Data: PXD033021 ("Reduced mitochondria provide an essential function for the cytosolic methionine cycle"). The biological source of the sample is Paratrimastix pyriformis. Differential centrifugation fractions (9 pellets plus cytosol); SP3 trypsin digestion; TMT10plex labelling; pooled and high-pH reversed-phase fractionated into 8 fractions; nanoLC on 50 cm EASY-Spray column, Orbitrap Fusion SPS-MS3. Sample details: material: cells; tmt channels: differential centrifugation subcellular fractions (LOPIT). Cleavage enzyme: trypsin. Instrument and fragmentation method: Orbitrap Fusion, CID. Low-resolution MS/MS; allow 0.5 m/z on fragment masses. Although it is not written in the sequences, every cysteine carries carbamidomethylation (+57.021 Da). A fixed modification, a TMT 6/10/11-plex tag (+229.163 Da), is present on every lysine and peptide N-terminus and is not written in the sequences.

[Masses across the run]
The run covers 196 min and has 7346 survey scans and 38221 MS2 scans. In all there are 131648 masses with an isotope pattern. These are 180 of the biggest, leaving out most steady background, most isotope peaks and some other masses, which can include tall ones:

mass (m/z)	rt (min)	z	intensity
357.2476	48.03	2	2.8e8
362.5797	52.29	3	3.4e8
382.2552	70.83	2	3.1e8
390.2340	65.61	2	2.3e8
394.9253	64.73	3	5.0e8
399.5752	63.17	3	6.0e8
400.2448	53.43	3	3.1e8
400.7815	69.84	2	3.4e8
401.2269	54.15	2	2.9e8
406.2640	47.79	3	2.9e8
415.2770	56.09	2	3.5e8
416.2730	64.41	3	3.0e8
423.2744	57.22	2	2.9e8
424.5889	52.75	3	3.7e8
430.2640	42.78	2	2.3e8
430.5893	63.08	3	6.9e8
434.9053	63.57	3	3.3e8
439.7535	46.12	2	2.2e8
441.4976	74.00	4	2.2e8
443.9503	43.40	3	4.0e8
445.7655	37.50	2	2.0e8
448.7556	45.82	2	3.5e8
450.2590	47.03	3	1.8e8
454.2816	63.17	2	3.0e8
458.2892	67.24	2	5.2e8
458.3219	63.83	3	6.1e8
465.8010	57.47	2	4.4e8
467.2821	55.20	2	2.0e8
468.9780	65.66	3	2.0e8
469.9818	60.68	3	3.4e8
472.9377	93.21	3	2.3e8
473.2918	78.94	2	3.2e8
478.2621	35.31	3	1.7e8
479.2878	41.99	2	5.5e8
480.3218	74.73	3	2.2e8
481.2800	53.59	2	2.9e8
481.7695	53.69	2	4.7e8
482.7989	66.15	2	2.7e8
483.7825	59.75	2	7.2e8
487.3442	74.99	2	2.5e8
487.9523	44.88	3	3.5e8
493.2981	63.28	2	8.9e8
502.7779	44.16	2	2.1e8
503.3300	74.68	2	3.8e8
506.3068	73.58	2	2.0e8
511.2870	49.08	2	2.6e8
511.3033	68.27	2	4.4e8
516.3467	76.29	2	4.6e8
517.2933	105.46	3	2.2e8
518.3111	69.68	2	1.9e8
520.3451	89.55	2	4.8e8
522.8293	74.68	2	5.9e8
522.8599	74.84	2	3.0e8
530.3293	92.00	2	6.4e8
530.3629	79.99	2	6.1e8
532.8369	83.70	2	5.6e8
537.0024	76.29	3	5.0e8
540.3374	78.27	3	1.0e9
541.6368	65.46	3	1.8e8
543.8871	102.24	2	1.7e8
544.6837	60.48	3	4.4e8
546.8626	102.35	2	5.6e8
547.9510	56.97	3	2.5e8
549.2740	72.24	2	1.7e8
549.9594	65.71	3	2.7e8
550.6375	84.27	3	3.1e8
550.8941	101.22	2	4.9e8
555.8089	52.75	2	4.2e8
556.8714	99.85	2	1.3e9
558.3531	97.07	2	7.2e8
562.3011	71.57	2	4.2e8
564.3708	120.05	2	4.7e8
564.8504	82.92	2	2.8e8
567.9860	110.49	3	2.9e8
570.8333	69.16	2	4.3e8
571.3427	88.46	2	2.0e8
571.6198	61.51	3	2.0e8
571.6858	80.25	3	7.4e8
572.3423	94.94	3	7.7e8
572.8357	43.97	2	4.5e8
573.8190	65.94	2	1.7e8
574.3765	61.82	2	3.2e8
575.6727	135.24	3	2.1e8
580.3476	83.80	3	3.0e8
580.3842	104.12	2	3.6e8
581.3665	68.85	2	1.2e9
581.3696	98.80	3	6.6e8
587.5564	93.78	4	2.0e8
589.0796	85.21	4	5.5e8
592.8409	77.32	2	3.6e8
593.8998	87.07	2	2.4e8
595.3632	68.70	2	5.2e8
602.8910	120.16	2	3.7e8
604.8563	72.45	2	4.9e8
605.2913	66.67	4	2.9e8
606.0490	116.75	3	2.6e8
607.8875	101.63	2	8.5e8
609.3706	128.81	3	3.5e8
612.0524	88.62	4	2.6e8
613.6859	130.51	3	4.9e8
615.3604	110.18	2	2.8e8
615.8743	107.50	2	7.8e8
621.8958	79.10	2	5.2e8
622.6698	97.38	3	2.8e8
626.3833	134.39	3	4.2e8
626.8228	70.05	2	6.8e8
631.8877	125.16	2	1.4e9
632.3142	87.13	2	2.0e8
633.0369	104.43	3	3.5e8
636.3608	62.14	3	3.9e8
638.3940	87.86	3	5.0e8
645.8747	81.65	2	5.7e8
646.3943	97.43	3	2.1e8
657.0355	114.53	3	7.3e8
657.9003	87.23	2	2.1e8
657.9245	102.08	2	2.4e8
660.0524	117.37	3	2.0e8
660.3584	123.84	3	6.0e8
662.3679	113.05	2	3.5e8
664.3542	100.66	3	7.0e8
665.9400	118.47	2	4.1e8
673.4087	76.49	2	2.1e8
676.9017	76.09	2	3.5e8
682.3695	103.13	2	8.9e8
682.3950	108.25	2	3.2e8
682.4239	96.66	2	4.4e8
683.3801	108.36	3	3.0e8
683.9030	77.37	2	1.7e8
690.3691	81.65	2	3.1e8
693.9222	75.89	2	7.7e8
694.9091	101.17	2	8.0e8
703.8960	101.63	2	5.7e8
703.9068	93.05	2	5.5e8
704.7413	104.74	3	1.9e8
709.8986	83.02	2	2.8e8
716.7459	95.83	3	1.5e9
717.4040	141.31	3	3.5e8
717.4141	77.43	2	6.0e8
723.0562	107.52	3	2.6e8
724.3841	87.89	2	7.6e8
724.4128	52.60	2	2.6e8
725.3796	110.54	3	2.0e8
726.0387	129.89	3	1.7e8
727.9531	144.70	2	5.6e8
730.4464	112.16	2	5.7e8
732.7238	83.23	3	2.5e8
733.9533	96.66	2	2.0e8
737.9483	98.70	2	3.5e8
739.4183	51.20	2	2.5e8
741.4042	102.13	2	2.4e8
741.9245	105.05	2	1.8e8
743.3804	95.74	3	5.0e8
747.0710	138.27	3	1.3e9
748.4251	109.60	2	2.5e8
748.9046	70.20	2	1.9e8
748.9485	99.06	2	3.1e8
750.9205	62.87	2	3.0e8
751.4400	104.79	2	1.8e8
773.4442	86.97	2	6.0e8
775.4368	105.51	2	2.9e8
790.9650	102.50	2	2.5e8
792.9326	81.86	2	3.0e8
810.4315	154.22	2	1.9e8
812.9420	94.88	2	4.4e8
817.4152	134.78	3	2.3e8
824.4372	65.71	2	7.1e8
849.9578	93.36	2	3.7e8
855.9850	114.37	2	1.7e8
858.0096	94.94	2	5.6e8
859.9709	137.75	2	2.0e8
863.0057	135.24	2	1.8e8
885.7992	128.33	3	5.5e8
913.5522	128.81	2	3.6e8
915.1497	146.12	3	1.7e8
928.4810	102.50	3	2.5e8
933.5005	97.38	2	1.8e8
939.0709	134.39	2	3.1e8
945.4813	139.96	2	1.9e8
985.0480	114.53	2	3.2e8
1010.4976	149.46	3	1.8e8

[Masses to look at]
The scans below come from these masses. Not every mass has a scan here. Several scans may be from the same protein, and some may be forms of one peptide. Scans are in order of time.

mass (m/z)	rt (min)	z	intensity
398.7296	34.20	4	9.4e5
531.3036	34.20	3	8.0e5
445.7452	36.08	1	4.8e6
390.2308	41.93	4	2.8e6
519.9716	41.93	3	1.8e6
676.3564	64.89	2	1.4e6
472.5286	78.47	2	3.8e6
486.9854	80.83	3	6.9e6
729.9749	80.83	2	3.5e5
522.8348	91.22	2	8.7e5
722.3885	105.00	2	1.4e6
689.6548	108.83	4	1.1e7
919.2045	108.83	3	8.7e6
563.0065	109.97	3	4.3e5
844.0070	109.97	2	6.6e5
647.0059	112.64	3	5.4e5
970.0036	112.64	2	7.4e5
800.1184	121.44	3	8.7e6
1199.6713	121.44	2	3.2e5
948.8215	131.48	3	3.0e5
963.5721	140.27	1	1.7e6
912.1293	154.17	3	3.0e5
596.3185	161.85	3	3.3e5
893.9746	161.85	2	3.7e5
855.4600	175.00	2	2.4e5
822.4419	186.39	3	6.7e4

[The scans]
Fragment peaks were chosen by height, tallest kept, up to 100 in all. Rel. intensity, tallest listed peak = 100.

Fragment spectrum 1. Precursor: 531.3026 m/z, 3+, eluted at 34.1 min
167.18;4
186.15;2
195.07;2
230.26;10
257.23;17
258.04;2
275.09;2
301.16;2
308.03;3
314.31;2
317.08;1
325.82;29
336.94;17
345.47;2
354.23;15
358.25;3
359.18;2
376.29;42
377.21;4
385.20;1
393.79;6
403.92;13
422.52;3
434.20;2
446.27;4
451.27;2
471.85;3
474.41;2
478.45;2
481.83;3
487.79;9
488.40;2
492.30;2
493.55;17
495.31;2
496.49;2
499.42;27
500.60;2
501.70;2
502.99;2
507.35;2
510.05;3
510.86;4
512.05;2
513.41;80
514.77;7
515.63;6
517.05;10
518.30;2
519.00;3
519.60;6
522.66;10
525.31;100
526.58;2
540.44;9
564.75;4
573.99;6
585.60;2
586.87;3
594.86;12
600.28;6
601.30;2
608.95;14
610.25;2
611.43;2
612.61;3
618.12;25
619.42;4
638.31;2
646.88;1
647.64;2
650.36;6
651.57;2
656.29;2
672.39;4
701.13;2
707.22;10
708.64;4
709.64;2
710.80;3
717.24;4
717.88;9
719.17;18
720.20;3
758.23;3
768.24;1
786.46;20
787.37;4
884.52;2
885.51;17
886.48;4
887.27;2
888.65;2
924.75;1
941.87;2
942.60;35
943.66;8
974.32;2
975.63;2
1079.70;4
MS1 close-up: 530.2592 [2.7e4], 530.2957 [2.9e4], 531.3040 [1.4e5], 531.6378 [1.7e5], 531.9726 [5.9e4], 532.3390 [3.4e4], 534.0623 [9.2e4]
Matches: {"SEATPAVGHHK": "confident"}
From: Response regulator (PAPYR_5557, A0ABQ8UH70)
Interpreted peaks:
257.23: y2^2
325.82: y3^2 or y7^3
354.23: y4^2
376.29: y1
377.21: y1 isotope
393.79: b6^2
403.92: y5^2
446.27: b2
471.85: b8^2
487.79: y7^2
495.31: y2-18
499.42: b3-18
500.60: b3-18 isotope
513.41: y2
525.31: precursor-18^3
540.44: b9^2
573.99: y9^2
608.95: b10^2
618.12: b4
650.36: y3
707.22: y4
786.46: b6
787.37: b6 isotope
885.51: b7
886.48: b7 isotope
942.60: b8
943.66: b8 isotope
1079.70: b9

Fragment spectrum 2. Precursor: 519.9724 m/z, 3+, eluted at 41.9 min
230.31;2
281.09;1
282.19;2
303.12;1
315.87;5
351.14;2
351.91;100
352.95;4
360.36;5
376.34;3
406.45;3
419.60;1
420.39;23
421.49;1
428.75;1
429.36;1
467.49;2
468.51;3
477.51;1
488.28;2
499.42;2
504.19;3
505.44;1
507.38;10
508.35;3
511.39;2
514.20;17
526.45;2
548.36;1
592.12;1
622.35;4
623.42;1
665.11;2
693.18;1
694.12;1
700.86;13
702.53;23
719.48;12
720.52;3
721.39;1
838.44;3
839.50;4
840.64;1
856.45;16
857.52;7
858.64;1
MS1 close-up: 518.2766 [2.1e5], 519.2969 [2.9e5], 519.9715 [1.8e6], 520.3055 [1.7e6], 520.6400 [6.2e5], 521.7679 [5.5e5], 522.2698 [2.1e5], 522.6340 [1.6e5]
Matches: {"KDHPDMK": "confident"}
From: Response regulator (PAPYR_5557, A0ABQ8UH70)
Interpreted peaks:
351.91: b2^2
360.36: y4^2
376.34: y1
420.39: b3^2 or y5-17^2
507.38: y2
508.35: y2 isotope
514.20: precursor-18^3
526.45: b5^2
622.35: y3
623.42: y3 isotope
702.53: b2
719.48: y4
720.52: y4 isotope
856.45: y5
857.52: y5 isotope

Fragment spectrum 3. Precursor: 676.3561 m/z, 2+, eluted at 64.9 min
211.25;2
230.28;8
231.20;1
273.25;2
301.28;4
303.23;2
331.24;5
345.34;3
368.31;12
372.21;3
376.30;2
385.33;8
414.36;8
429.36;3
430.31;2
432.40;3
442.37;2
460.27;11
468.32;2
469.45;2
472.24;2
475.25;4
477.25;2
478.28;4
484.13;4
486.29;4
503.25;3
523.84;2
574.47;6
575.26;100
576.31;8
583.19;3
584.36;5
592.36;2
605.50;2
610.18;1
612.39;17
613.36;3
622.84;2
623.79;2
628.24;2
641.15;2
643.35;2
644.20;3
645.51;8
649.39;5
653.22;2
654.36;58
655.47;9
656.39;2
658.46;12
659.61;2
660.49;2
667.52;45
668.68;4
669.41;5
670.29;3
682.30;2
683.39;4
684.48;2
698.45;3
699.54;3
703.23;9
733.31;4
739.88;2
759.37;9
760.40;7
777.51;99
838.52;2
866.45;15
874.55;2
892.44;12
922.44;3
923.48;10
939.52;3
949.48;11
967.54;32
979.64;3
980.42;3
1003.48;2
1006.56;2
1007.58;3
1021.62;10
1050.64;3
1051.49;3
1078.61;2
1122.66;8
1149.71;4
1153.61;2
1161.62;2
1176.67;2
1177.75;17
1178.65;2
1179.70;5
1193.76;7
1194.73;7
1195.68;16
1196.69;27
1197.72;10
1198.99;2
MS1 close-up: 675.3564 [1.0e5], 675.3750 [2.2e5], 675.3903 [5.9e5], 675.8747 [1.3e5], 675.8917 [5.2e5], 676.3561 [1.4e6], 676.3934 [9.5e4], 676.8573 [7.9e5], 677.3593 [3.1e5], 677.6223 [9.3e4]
Matches: {"TEDQYTPLR": "confident"}
From: E3 ubiquitin-protein ligase (PAPYR_2311, A0ABQ8UQ38)
Interpreted peaks:
303.23: a1
331.24: b1
368.31: y3-17
385.33: y3
432.40: a2
460.27: b2
486.29: y4
575.26: b3
576.31: b3 isotope
649.39: y5
667.52: precursor-18^2
703.23: b4
759.37: y6-18
777.51: y6
866.45: b5
874.55: y7-18
892.44: y7
939.52: a6
949.48: b6-18
967.54: b6
1003.48: y8-18
1021.62: y8
1177.75: b8
1178.65: b8 isotope

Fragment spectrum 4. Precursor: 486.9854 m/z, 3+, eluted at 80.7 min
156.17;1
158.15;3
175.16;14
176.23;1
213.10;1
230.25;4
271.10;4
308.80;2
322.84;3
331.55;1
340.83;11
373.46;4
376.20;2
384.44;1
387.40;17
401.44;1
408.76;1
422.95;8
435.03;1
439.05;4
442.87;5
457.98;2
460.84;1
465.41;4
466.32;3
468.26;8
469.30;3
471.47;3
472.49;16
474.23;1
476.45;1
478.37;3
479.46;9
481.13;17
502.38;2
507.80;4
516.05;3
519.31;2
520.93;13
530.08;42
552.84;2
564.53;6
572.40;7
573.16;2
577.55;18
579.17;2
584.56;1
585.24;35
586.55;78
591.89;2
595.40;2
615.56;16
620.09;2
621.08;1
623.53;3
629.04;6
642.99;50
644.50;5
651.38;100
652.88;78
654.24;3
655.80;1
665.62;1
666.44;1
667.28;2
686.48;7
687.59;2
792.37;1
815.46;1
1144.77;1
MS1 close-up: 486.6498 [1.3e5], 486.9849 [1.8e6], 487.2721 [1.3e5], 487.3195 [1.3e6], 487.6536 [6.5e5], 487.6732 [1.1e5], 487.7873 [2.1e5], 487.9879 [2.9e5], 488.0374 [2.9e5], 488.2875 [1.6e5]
Matches: {"GKEALTLLR": "confident"}
From: Response regulator (PAPYR_5557, A0ABQ8UH70)
Interpreted peaks:
158.15: y1-17
175.16: y1
322.84: b2^2
387.40: b3^2
422.95: b4^2
479.46: b5^2
481.13: precursor-18^3
502.38: y4
520.93: b6-18^2
530.08: b6^2
577.55: b7-18^2
586.55: b7^2
615.56: y5
642.99: b8^2
644.50: b2
686.48: y6
687.59: y6 isotope

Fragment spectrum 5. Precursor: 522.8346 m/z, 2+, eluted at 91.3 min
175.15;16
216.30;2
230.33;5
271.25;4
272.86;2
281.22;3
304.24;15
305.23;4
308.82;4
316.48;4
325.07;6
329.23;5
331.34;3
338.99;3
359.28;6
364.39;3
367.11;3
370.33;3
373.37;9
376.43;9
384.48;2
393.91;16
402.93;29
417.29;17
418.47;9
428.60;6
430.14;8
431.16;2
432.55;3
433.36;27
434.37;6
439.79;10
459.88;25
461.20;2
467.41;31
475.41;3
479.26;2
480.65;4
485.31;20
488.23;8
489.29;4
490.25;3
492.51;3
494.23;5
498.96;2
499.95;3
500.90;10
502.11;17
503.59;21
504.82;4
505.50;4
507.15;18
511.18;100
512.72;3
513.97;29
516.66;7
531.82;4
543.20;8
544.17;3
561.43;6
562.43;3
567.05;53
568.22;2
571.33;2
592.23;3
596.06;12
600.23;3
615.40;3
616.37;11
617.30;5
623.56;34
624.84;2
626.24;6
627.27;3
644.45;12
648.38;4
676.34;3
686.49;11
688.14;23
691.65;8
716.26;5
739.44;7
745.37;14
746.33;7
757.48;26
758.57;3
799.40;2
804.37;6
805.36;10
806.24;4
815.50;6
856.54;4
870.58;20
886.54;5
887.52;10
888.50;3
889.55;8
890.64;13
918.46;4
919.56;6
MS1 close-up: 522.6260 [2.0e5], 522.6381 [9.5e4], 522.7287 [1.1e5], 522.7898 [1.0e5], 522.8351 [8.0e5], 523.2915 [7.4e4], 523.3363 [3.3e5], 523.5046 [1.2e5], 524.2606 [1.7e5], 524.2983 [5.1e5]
Against scan 4, this peptide measures about 414.28 Da lighter. The peaks in common include that scan's y1, y5 and y6.
Matches: {"EALTLLR": "confident"}
From: Response regulator (PAPYR_5557, A0ABQ8UH70)
Interpreted peaks:
175.15: y1
271.25: y2-17
331.34: a1
359.28: b1
430.14: b2
431.16: b2 isotope
485.31: y4-17
513.97: precursor-18^2
615.40: y5
616.37: a4
644.45: b4
686.49: y6
739.44: b5-18
757.48: b5
758.57: b5 isotope
870.58: b6

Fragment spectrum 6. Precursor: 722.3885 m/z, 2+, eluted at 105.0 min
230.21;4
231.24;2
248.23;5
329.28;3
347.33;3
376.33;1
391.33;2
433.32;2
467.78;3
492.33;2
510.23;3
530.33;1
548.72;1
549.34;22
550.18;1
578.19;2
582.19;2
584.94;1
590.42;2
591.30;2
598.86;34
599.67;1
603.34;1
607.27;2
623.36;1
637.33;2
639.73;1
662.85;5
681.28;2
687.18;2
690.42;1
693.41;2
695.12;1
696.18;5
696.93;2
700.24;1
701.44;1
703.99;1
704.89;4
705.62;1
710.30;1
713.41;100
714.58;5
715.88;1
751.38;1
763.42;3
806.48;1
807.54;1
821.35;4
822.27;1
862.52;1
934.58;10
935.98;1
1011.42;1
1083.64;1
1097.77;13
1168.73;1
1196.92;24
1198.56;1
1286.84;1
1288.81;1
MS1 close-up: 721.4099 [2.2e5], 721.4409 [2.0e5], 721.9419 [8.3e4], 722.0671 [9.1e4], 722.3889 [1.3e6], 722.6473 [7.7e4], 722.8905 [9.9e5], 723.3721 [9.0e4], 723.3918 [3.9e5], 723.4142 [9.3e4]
Matches: {"QTAYQLYVQT": "confident"}
From: Response regulator (PAPYR_5557, A0ABQ8UH70)
Interpreted peaks:
230.21: y2-18
248.23: y2
329.28: y3-18
347.33: y3
510.23: y4
693.41: b4
713.41: precursor-18^2
821.35: b5
822.27: b5 isotope
934.58: b6
1097.77: b7
1196.92: b8

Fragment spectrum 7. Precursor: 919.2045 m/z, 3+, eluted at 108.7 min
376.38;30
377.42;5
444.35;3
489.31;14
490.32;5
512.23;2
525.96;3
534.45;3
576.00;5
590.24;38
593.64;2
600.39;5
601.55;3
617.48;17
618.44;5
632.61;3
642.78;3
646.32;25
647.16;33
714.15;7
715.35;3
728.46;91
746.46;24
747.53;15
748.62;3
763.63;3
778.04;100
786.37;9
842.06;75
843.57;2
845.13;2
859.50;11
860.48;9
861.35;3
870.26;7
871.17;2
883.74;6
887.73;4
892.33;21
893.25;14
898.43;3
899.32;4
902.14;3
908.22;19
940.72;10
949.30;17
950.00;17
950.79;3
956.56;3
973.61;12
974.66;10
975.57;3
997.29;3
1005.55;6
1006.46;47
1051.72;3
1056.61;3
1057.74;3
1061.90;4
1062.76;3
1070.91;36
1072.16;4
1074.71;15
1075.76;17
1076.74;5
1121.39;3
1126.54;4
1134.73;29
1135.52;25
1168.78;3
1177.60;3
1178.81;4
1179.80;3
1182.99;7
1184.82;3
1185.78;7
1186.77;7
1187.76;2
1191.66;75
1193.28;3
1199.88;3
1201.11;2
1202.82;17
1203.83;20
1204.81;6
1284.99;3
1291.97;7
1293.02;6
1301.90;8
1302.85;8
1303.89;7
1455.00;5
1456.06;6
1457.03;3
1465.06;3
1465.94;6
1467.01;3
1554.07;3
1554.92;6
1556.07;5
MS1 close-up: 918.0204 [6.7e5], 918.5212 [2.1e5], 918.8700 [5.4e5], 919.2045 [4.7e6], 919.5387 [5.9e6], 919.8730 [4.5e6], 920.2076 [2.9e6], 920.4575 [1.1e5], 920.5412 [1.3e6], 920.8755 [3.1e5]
Matches: {"KQTAYQLYVQTNLEQIK": "confident"}
From: Response regulator (PAPYR_5557, A0ABQ8UH70)
Interpreted peaks:
376.38: y1
377.42: y1 isotope
489.31: y2
490.32: y2 isotope
590.24: b6^2
617.48: y3
618.44: y3 isotope
646.32: b7^2
746.46: y4
859.50: y5
887.73: b4
892.33: b11^2
949.30: b12^2
973.61: y6
1074.71: y7
1178.81: b6
1179.80: b6 isotope
1202.82: y8
1291.97: b7
1293.02: b7 isotope
1301.90: y9
1302.85: y9 isotope
1455.00: b8
1554.07: b9

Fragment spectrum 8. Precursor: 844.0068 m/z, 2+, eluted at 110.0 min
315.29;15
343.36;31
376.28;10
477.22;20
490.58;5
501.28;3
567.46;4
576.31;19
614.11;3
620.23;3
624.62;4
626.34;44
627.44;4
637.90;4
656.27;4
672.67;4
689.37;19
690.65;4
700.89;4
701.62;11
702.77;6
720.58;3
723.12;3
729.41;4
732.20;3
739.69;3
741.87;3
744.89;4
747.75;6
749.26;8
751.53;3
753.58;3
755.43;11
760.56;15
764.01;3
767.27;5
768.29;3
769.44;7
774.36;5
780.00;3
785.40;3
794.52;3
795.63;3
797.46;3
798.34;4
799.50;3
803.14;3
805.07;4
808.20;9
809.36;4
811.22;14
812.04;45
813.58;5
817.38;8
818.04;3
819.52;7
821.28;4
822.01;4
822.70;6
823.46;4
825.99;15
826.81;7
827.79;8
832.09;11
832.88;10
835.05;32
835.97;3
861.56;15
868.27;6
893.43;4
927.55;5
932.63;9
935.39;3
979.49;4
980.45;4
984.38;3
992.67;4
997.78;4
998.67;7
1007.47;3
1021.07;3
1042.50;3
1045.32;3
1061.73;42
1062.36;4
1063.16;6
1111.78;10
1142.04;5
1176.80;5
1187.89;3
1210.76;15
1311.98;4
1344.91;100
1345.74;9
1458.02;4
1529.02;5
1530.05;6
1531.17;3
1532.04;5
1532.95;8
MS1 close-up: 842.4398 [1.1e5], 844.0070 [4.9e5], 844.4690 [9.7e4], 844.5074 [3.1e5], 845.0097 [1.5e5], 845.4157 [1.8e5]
Matches: {"LPADEATALVTK": "confident"}
From: ATP-dependent RNA helicase of the SFI superfamily (PAPYR_5363, A0ABQ8ULL2)
Interpreted peaks:
315.29: a1
343.36: b1
376.28: y1
477.22: y2
576.31: y3
626.34: b4
627.44: b4 isotope
689.37: y4
755.43: b5
760.56: y5
835.05: precursor-18^2
861.56: y6
927.55: b7
932.63: y7
998.67: b8
1061.73: y8
1111.78: b9
1176.80: y9
1210.76: b10
1344.91: y11
1345.74: y11 isotope

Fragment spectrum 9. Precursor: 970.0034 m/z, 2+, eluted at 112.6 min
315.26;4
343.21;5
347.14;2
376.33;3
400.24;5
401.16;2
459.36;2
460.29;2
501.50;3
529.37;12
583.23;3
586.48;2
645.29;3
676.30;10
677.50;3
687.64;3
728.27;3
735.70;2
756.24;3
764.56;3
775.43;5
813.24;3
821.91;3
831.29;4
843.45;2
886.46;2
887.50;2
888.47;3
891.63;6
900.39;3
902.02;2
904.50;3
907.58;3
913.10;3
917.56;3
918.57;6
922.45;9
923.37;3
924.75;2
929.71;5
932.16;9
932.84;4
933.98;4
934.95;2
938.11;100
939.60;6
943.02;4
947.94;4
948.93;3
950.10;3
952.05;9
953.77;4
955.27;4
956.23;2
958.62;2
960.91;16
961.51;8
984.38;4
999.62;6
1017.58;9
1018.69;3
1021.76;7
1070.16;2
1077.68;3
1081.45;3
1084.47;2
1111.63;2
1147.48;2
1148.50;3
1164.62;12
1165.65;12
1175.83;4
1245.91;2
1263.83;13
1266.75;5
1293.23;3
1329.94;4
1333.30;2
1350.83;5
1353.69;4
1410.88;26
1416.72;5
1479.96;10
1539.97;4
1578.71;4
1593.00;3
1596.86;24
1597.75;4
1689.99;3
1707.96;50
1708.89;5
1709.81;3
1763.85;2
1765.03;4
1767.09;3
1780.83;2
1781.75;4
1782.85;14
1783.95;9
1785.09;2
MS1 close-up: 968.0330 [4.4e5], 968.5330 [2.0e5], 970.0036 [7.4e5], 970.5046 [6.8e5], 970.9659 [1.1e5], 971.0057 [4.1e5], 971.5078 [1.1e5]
Matches: {"IGEGSTGSVFVSELDGR": "confident"}
From: Serine/threonine-protein kinase pakC (PAPYR_10077, A0ABQ8UAK5)
Interpreted peaks:
315.26: a1
460.29: y4
501.50: a3
529.37: b3
586.48: b4
676.30: y6
775.43: y7
904.50: y8-18
918.57: b8
922.45: y8
923.37: y8 isotope
960.91: precursor-18^2
999.62: b9-18
1017.58: b9
1018.69: b9 isotope
1021.76: y9
1164.62: b10
1165.65: y11
1263.83: b11
1266.75: y12
1350.83: b12
1353.69: y13
1410.88: y14
1479.96: b13
1593.00: b14
1596.86: y16
1597.75: y16 isotope
1689.99: b15-18
1707.96: b15
1708.89: b15 isotope
1765.03: b16

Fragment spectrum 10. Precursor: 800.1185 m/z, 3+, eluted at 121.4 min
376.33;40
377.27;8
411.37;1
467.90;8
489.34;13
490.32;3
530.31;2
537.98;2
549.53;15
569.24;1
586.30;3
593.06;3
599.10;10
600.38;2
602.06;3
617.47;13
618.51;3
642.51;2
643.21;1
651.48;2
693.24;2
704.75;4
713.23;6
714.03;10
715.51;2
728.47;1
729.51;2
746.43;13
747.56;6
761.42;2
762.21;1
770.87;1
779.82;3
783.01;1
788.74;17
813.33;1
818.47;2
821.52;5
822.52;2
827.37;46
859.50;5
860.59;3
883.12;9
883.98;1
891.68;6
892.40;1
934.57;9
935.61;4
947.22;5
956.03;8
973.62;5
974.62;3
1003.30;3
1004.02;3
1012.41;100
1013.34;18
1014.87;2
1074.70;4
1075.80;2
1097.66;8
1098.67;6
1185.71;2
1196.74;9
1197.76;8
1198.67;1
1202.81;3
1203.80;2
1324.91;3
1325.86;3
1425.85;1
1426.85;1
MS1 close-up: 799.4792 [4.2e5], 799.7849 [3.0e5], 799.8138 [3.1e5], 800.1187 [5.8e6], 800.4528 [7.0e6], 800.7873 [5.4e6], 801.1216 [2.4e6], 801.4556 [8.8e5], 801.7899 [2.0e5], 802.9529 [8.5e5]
Compared with scan 7, the neutral mass is about 357.26 Da lighter. The peaks in common include scan 7's y1, y2, y3, y4, y5, y6, y7 and y8. Shifted by that mass: scan 7's b4 to 530.31 (b3 here), b6 to 821.52 (b5 here), b7 to 934.57 (b6 here), b8 to 1097.66 (b7 here), b9 to 1196.74 (b8 here).
Matches: {"QTAYQLYVQTNLEQIK": "confident"}
From: Response regulator (PAPYR_5557, A0ABQ8UH70)
Interpreted peaks:
376.33: y1
377.27: y1 isotope
489.34: y2
490.32: y2 isotope
530.31: b3
549.53: b7^2
599.10: b8^2
602.06: y8^2
617.47: y3
618.51: y3 isotope
642.51: y9-18^2
729.51: y4-17
746.43: y4
747.56: y4 isotope
761.42: b11-18^2
821.52: b5
822.52: b5 isotope
827.37: b12^2
859.50: y5
860.59: y5 isotope
891.68: b13^2
934.57: b6
935.61: b6 isotope
973.62: y6
974.62: y6 isotope
1012.41: b15^2
1074.70: y7
1075.80: y7 isotope
1097.66: b7
1098.67: b7 isotope
1185.71: y8-17
1196.74: b8
1197.76: b8 isotope
1202.81: y8
1203.80: y8 isotope
1425.85: b10

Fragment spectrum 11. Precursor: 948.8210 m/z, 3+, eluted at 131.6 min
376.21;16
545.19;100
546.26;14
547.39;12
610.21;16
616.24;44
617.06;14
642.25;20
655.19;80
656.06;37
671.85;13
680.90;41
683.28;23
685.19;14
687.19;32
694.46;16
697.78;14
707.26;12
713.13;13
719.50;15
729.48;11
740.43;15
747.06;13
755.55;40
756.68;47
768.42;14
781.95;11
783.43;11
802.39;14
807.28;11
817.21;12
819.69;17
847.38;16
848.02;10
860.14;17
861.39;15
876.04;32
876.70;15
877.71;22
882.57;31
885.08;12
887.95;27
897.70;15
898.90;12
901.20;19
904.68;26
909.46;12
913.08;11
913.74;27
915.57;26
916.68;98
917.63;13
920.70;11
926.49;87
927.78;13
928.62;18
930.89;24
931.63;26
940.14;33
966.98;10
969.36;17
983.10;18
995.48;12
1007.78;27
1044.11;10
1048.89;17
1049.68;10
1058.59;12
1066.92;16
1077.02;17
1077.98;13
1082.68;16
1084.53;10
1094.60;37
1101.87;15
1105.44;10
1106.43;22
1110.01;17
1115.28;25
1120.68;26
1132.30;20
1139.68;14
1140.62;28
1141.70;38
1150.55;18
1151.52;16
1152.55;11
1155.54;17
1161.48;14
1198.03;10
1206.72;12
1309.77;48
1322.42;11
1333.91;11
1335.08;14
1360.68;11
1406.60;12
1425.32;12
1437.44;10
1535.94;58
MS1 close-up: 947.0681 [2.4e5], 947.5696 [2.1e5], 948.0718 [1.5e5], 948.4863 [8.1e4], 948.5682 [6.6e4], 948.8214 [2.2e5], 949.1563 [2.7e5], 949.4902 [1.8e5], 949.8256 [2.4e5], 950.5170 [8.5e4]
Matches: {"LGALVGWPAGPSAEPGADGGPAAAPGSER": "confident"}
From: ATP-dependent RNA helicase of the SFI superfamily (PAPYR_5363, A0ABQ8ULL2)
Interpreted peaks:
545.19: y5
546.26: y5 isotope
616.24: y6
617.06: y6 isotope
655.19: y15^2
687.19: y7
740.43: b6
755.55: y17^2
768.42: b14^2
847.38: y19^2
876.04: y20^2
926.49: b7
966.98: b19^2
969.36: y11
995.48: b20^2
1044.11: b21^2 or y23-18^2
1084.53: y12
1094.60: b9
1115.28: b23^2
1141.70: b24-18^2
1150.55: b24^2
1155.54: y13

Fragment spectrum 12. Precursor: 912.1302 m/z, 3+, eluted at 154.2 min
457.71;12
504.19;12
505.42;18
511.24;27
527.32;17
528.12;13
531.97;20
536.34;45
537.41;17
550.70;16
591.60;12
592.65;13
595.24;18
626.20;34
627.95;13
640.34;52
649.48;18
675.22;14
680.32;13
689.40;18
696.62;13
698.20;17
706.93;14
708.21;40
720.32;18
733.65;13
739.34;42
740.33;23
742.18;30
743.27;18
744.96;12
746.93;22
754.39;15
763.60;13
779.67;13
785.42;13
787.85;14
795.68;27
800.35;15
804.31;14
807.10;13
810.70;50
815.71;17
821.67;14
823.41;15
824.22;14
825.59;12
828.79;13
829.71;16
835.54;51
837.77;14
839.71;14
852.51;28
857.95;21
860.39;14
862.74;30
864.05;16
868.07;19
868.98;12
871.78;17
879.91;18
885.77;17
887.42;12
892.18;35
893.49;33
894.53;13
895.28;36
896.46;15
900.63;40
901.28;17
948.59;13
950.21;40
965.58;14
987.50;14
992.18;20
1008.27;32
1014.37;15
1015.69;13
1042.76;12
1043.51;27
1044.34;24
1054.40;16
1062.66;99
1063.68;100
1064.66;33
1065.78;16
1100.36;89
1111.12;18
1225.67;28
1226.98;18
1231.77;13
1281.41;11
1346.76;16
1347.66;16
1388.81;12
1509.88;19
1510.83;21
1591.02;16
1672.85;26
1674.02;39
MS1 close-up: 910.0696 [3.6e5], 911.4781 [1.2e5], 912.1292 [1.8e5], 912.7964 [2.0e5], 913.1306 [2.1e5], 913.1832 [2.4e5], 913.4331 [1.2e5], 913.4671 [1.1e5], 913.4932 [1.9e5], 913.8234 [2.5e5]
Matches: {"SPLLNCWMDYYPLILDAHQR": "confident"}
From: E3 ubiquitin-protein ligase (PAPYR_2311, A0ABQ8UQ38)
Interpreted peaks:
511.24: y4
527.32: b3
531.97: y9^2
626.20: y5
640.34: b4
739.34: y6
740.33: y6 isotope
754.39: b5
852.51: y7
965.58: y8
1062.66: y9
1100.36: b7
1225.67: y10
1231.77: b8
1346.76: b9
1347.66: b9 isotope
1388.81: y11
1672.85: b11

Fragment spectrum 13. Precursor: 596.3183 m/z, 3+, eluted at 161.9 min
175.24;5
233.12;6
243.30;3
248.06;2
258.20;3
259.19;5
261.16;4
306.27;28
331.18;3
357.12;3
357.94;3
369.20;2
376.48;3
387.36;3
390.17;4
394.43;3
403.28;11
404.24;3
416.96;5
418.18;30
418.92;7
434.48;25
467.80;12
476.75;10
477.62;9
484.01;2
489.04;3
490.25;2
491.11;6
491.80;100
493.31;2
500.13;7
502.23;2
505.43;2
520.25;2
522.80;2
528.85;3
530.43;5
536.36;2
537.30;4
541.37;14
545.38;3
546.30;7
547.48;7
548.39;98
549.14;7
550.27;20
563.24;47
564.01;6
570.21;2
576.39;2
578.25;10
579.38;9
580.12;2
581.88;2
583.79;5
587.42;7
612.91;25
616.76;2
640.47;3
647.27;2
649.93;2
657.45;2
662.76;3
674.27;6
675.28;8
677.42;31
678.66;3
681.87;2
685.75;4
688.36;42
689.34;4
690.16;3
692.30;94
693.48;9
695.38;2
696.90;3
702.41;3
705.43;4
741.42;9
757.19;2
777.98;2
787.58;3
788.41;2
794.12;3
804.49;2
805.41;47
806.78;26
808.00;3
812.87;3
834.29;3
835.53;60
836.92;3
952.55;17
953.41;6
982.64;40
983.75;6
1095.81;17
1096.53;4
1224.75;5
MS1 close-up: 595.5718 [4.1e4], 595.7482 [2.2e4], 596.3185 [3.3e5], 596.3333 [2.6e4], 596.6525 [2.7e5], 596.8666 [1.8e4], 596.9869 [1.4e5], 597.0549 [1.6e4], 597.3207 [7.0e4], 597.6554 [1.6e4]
Matches: {"TPLFFFLEEQMR": "confident"}
From: ATP-dependent RNA helicase of the SFI superfamily (PAPYR_5363, A0ABQ8ULL2)
Interpreted peaks:
175.24: y1
306.27: y2
331.18: b1
403.28: y6^2
434.48: y3
467.80: y7-18^2
476.75: y7^2
491.80: b6^2
541.37: b3
548.39: b7^2
550.27: y8^2
563.24: y4
612.91: b8^2
677.42: b9^2
688.36: b4
689.34: b4 isotope
692.30: y5
693.48: y5 isotope
741.42: b10^2
805.41: y6
806.78: b11^2
835.53: b5
952.55: y7
953.41: y7 isotope
982.64: b6
983.75: b6 isotope
1095.81: b7
1224.75: b8

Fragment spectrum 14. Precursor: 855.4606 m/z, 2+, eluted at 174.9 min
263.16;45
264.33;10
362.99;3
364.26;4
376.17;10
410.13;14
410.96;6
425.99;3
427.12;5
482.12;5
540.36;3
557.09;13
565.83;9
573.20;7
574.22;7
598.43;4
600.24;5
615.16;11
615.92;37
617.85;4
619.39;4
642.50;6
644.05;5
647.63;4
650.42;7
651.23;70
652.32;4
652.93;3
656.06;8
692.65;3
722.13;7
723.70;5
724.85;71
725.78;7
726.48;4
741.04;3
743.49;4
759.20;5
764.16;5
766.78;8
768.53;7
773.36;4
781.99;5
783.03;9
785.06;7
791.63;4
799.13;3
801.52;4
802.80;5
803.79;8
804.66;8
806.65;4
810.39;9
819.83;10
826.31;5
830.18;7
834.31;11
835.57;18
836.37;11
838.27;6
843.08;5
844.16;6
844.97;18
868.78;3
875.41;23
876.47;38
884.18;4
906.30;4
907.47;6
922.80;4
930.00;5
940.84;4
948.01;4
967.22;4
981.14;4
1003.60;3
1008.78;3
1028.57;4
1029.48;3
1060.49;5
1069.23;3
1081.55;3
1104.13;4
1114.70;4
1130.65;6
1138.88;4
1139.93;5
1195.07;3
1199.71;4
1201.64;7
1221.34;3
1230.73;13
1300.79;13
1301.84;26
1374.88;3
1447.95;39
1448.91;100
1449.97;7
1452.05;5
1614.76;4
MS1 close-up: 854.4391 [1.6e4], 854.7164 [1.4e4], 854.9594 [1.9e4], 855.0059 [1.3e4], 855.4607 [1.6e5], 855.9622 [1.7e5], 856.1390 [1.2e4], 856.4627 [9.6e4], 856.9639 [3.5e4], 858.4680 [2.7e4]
Matches: {"EIFNAAPSAVAFPF": "confident"}
From: ATP-dependent RNA helicase of the SFI superfamily (PAPYR_5363, A0ABQ8ULL2)
Interpreted peaks:
263.16: y2
410.13: y3
619.39: b3
651.23: y6
652.32: y6 isotope
835.57: y8
836.37: y8 isotope
875.41: b6
1130.65: b9
1300.79: b11
1447.95: b12

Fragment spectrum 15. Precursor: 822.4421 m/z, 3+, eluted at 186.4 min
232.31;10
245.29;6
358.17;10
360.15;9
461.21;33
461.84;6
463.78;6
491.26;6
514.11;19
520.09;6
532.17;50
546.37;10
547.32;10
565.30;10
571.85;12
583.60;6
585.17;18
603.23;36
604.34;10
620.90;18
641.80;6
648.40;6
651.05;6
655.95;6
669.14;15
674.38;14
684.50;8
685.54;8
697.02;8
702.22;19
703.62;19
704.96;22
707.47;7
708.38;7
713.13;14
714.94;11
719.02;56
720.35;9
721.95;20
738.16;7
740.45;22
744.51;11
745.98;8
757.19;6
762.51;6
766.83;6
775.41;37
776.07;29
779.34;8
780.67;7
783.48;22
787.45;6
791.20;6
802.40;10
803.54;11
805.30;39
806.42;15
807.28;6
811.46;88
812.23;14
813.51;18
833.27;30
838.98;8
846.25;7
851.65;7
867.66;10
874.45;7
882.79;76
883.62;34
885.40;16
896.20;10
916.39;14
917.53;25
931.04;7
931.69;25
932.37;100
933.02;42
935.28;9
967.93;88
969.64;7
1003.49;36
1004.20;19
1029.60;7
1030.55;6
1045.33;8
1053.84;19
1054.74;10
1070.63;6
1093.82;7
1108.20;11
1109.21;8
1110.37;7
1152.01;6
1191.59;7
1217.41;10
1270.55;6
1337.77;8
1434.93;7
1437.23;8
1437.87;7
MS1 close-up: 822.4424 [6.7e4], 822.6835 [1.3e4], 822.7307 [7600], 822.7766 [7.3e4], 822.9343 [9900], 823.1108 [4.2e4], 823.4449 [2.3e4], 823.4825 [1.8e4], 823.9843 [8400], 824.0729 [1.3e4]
Matches: {"GTQTYSLLDEVLDVVAATQGR": "confident"}
From: Cell cycle checkpoint control protein RAD9A (PAPYR_4440, A0ABQ8UKD4)
Interpreted peaks:
360.15: y3
461.21: y4
514.11: y5-18
532.17: y5
565.30: y11^2
585.17: y6-18
603.23: y6
604.34: y6 isotope
669.14: b10^2
702.22: y7
719.02: b11^2
775.41: b12^2
833.27: b13^2
882.79: b14^2
916.39: y9
932.37: b15^2
967.93: b16^2
1003.49: b17^2
1029.60: y10
1053.84: b18^2
1191.59: b9-17
1337.77: b10

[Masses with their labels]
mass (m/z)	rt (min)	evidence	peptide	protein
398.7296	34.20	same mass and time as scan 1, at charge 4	SEATPAVGHHK	Response regulator (A0ABQ8UH70)
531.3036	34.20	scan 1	SEATPAVGHHK	Response regulator (A0ABQ8UH70)
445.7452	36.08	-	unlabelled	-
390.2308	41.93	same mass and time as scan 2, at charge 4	KDHPDMK	Response regulator (A0ABQ8UH70)
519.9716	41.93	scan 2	KDHPDMK	Response regulator (A0ABQ8UH70)
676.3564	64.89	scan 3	TEDQYTPLR	E3 ubiquitin-protein ligase (A0ABQ8UQ38)
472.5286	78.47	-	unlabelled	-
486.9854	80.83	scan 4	GKEALTLLR	Response regulator (A0ABQ8UH70)
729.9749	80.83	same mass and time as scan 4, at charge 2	GKEALTLLR	Response regulator (A0ABQ8UH70)
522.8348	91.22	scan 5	EALTLLR	Response regulator (A0ABQ8UH70)
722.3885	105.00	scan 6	QTAYQLYVQT	Response regulator (A0ABQ8UH70)
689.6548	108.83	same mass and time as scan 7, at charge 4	KQTAYQLYVQTNLEQIK	Response regulator (A0ABQ8UH70)
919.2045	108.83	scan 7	KQTAYQLYVQTNLEQIK	Response regulator (A0ABQ8UH70)
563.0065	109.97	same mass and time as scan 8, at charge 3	LPADEATALVTK	ATP-dependent RNA helicase of the SFI superfamily (A0ABQ8ULL2)
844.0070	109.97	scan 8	LPADEATALVTK	ATP-dependent RNA helicase of the SFI superfamily (A0ABQ8ULL2)
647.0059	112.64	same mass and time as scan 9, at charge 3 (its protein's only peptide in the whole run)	IGEGSTGSVFVSELDGR	Serine/threonine-protein kinase pakC (A0ABQ8UAK5) (rests on one peptide)
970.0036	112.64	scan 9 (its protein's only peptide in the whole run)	IGEGSTGSVFVSELDGR	Serine/threonine-protein kinase pakC (A0ABQ8UAK5) (rests on one peptide)
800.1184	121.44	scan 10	QTAYQLYVQTNLEQIK	Response regulator (A0ABQ8UH70)
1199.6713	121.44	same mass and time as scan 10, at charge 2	QTAYQLYVQTNLEQIK	Response regulator (A0ABQ8UH70)
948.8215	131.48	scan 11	LGALVGWPAGPSAEPGADGGPAAAPGSER	ATP-dependent RNA helicase of the SFI superfamily (A0ABQ8ULL2)
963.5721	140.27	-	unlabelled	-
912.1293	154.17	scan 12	SPLLNCWMDYYPLILDAHQR	E3 ubiquitin-protein ligase (A0ABQ8UQ38)
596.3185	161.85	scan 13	TPLFFFLEEQMR	ATP-dependent RNA helicase of the SFI superfamily (A0ABQ8ULL2)
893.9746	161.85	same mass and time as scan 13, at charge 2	TPLFFFLEEQMR	ATP-dependent RNA helicase of the SFI superfamily (A0ABQ8ULL2)
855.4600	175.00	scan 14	EIFNAAPSAVAFPF	ATP-dependent RNA helicase of the SFI superfamily (A0ABQ8ULL2)
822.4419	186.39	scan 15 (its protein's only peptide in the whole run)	GTQTYSLLDEVLDVVAATQGR	Cell cycle checkpoint control protein RAD9A (A0ABQ8UKD4) (rests on one peptide)

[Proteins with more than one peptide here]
- Scans 1, 2, 4, 5, 6, 7 and 10: 7 peptides of Response regulator (PAPYR_5557, A0ABQ8UH70). These scans cover residues 2697-2707 and 2709-2741 of its 2758 residues.
- Scans 3 and 12: 2 peptides of E3 ubiquitin-protein ligase (PAPYR_2311, A0ABQ8UQ38). These scans cover residues 472-491 and 2040-2048 of its 2555 residues.
- Scans 8, 11, 13 and 14: 4 peptides of ATP-dependent RNA helicase of the SFI superfamily (PAPYR_5363, A0ABQ8ULL2). These scans cover residues 1035-1075, 1527-1538 and 1554-1567 of its 1731 residues.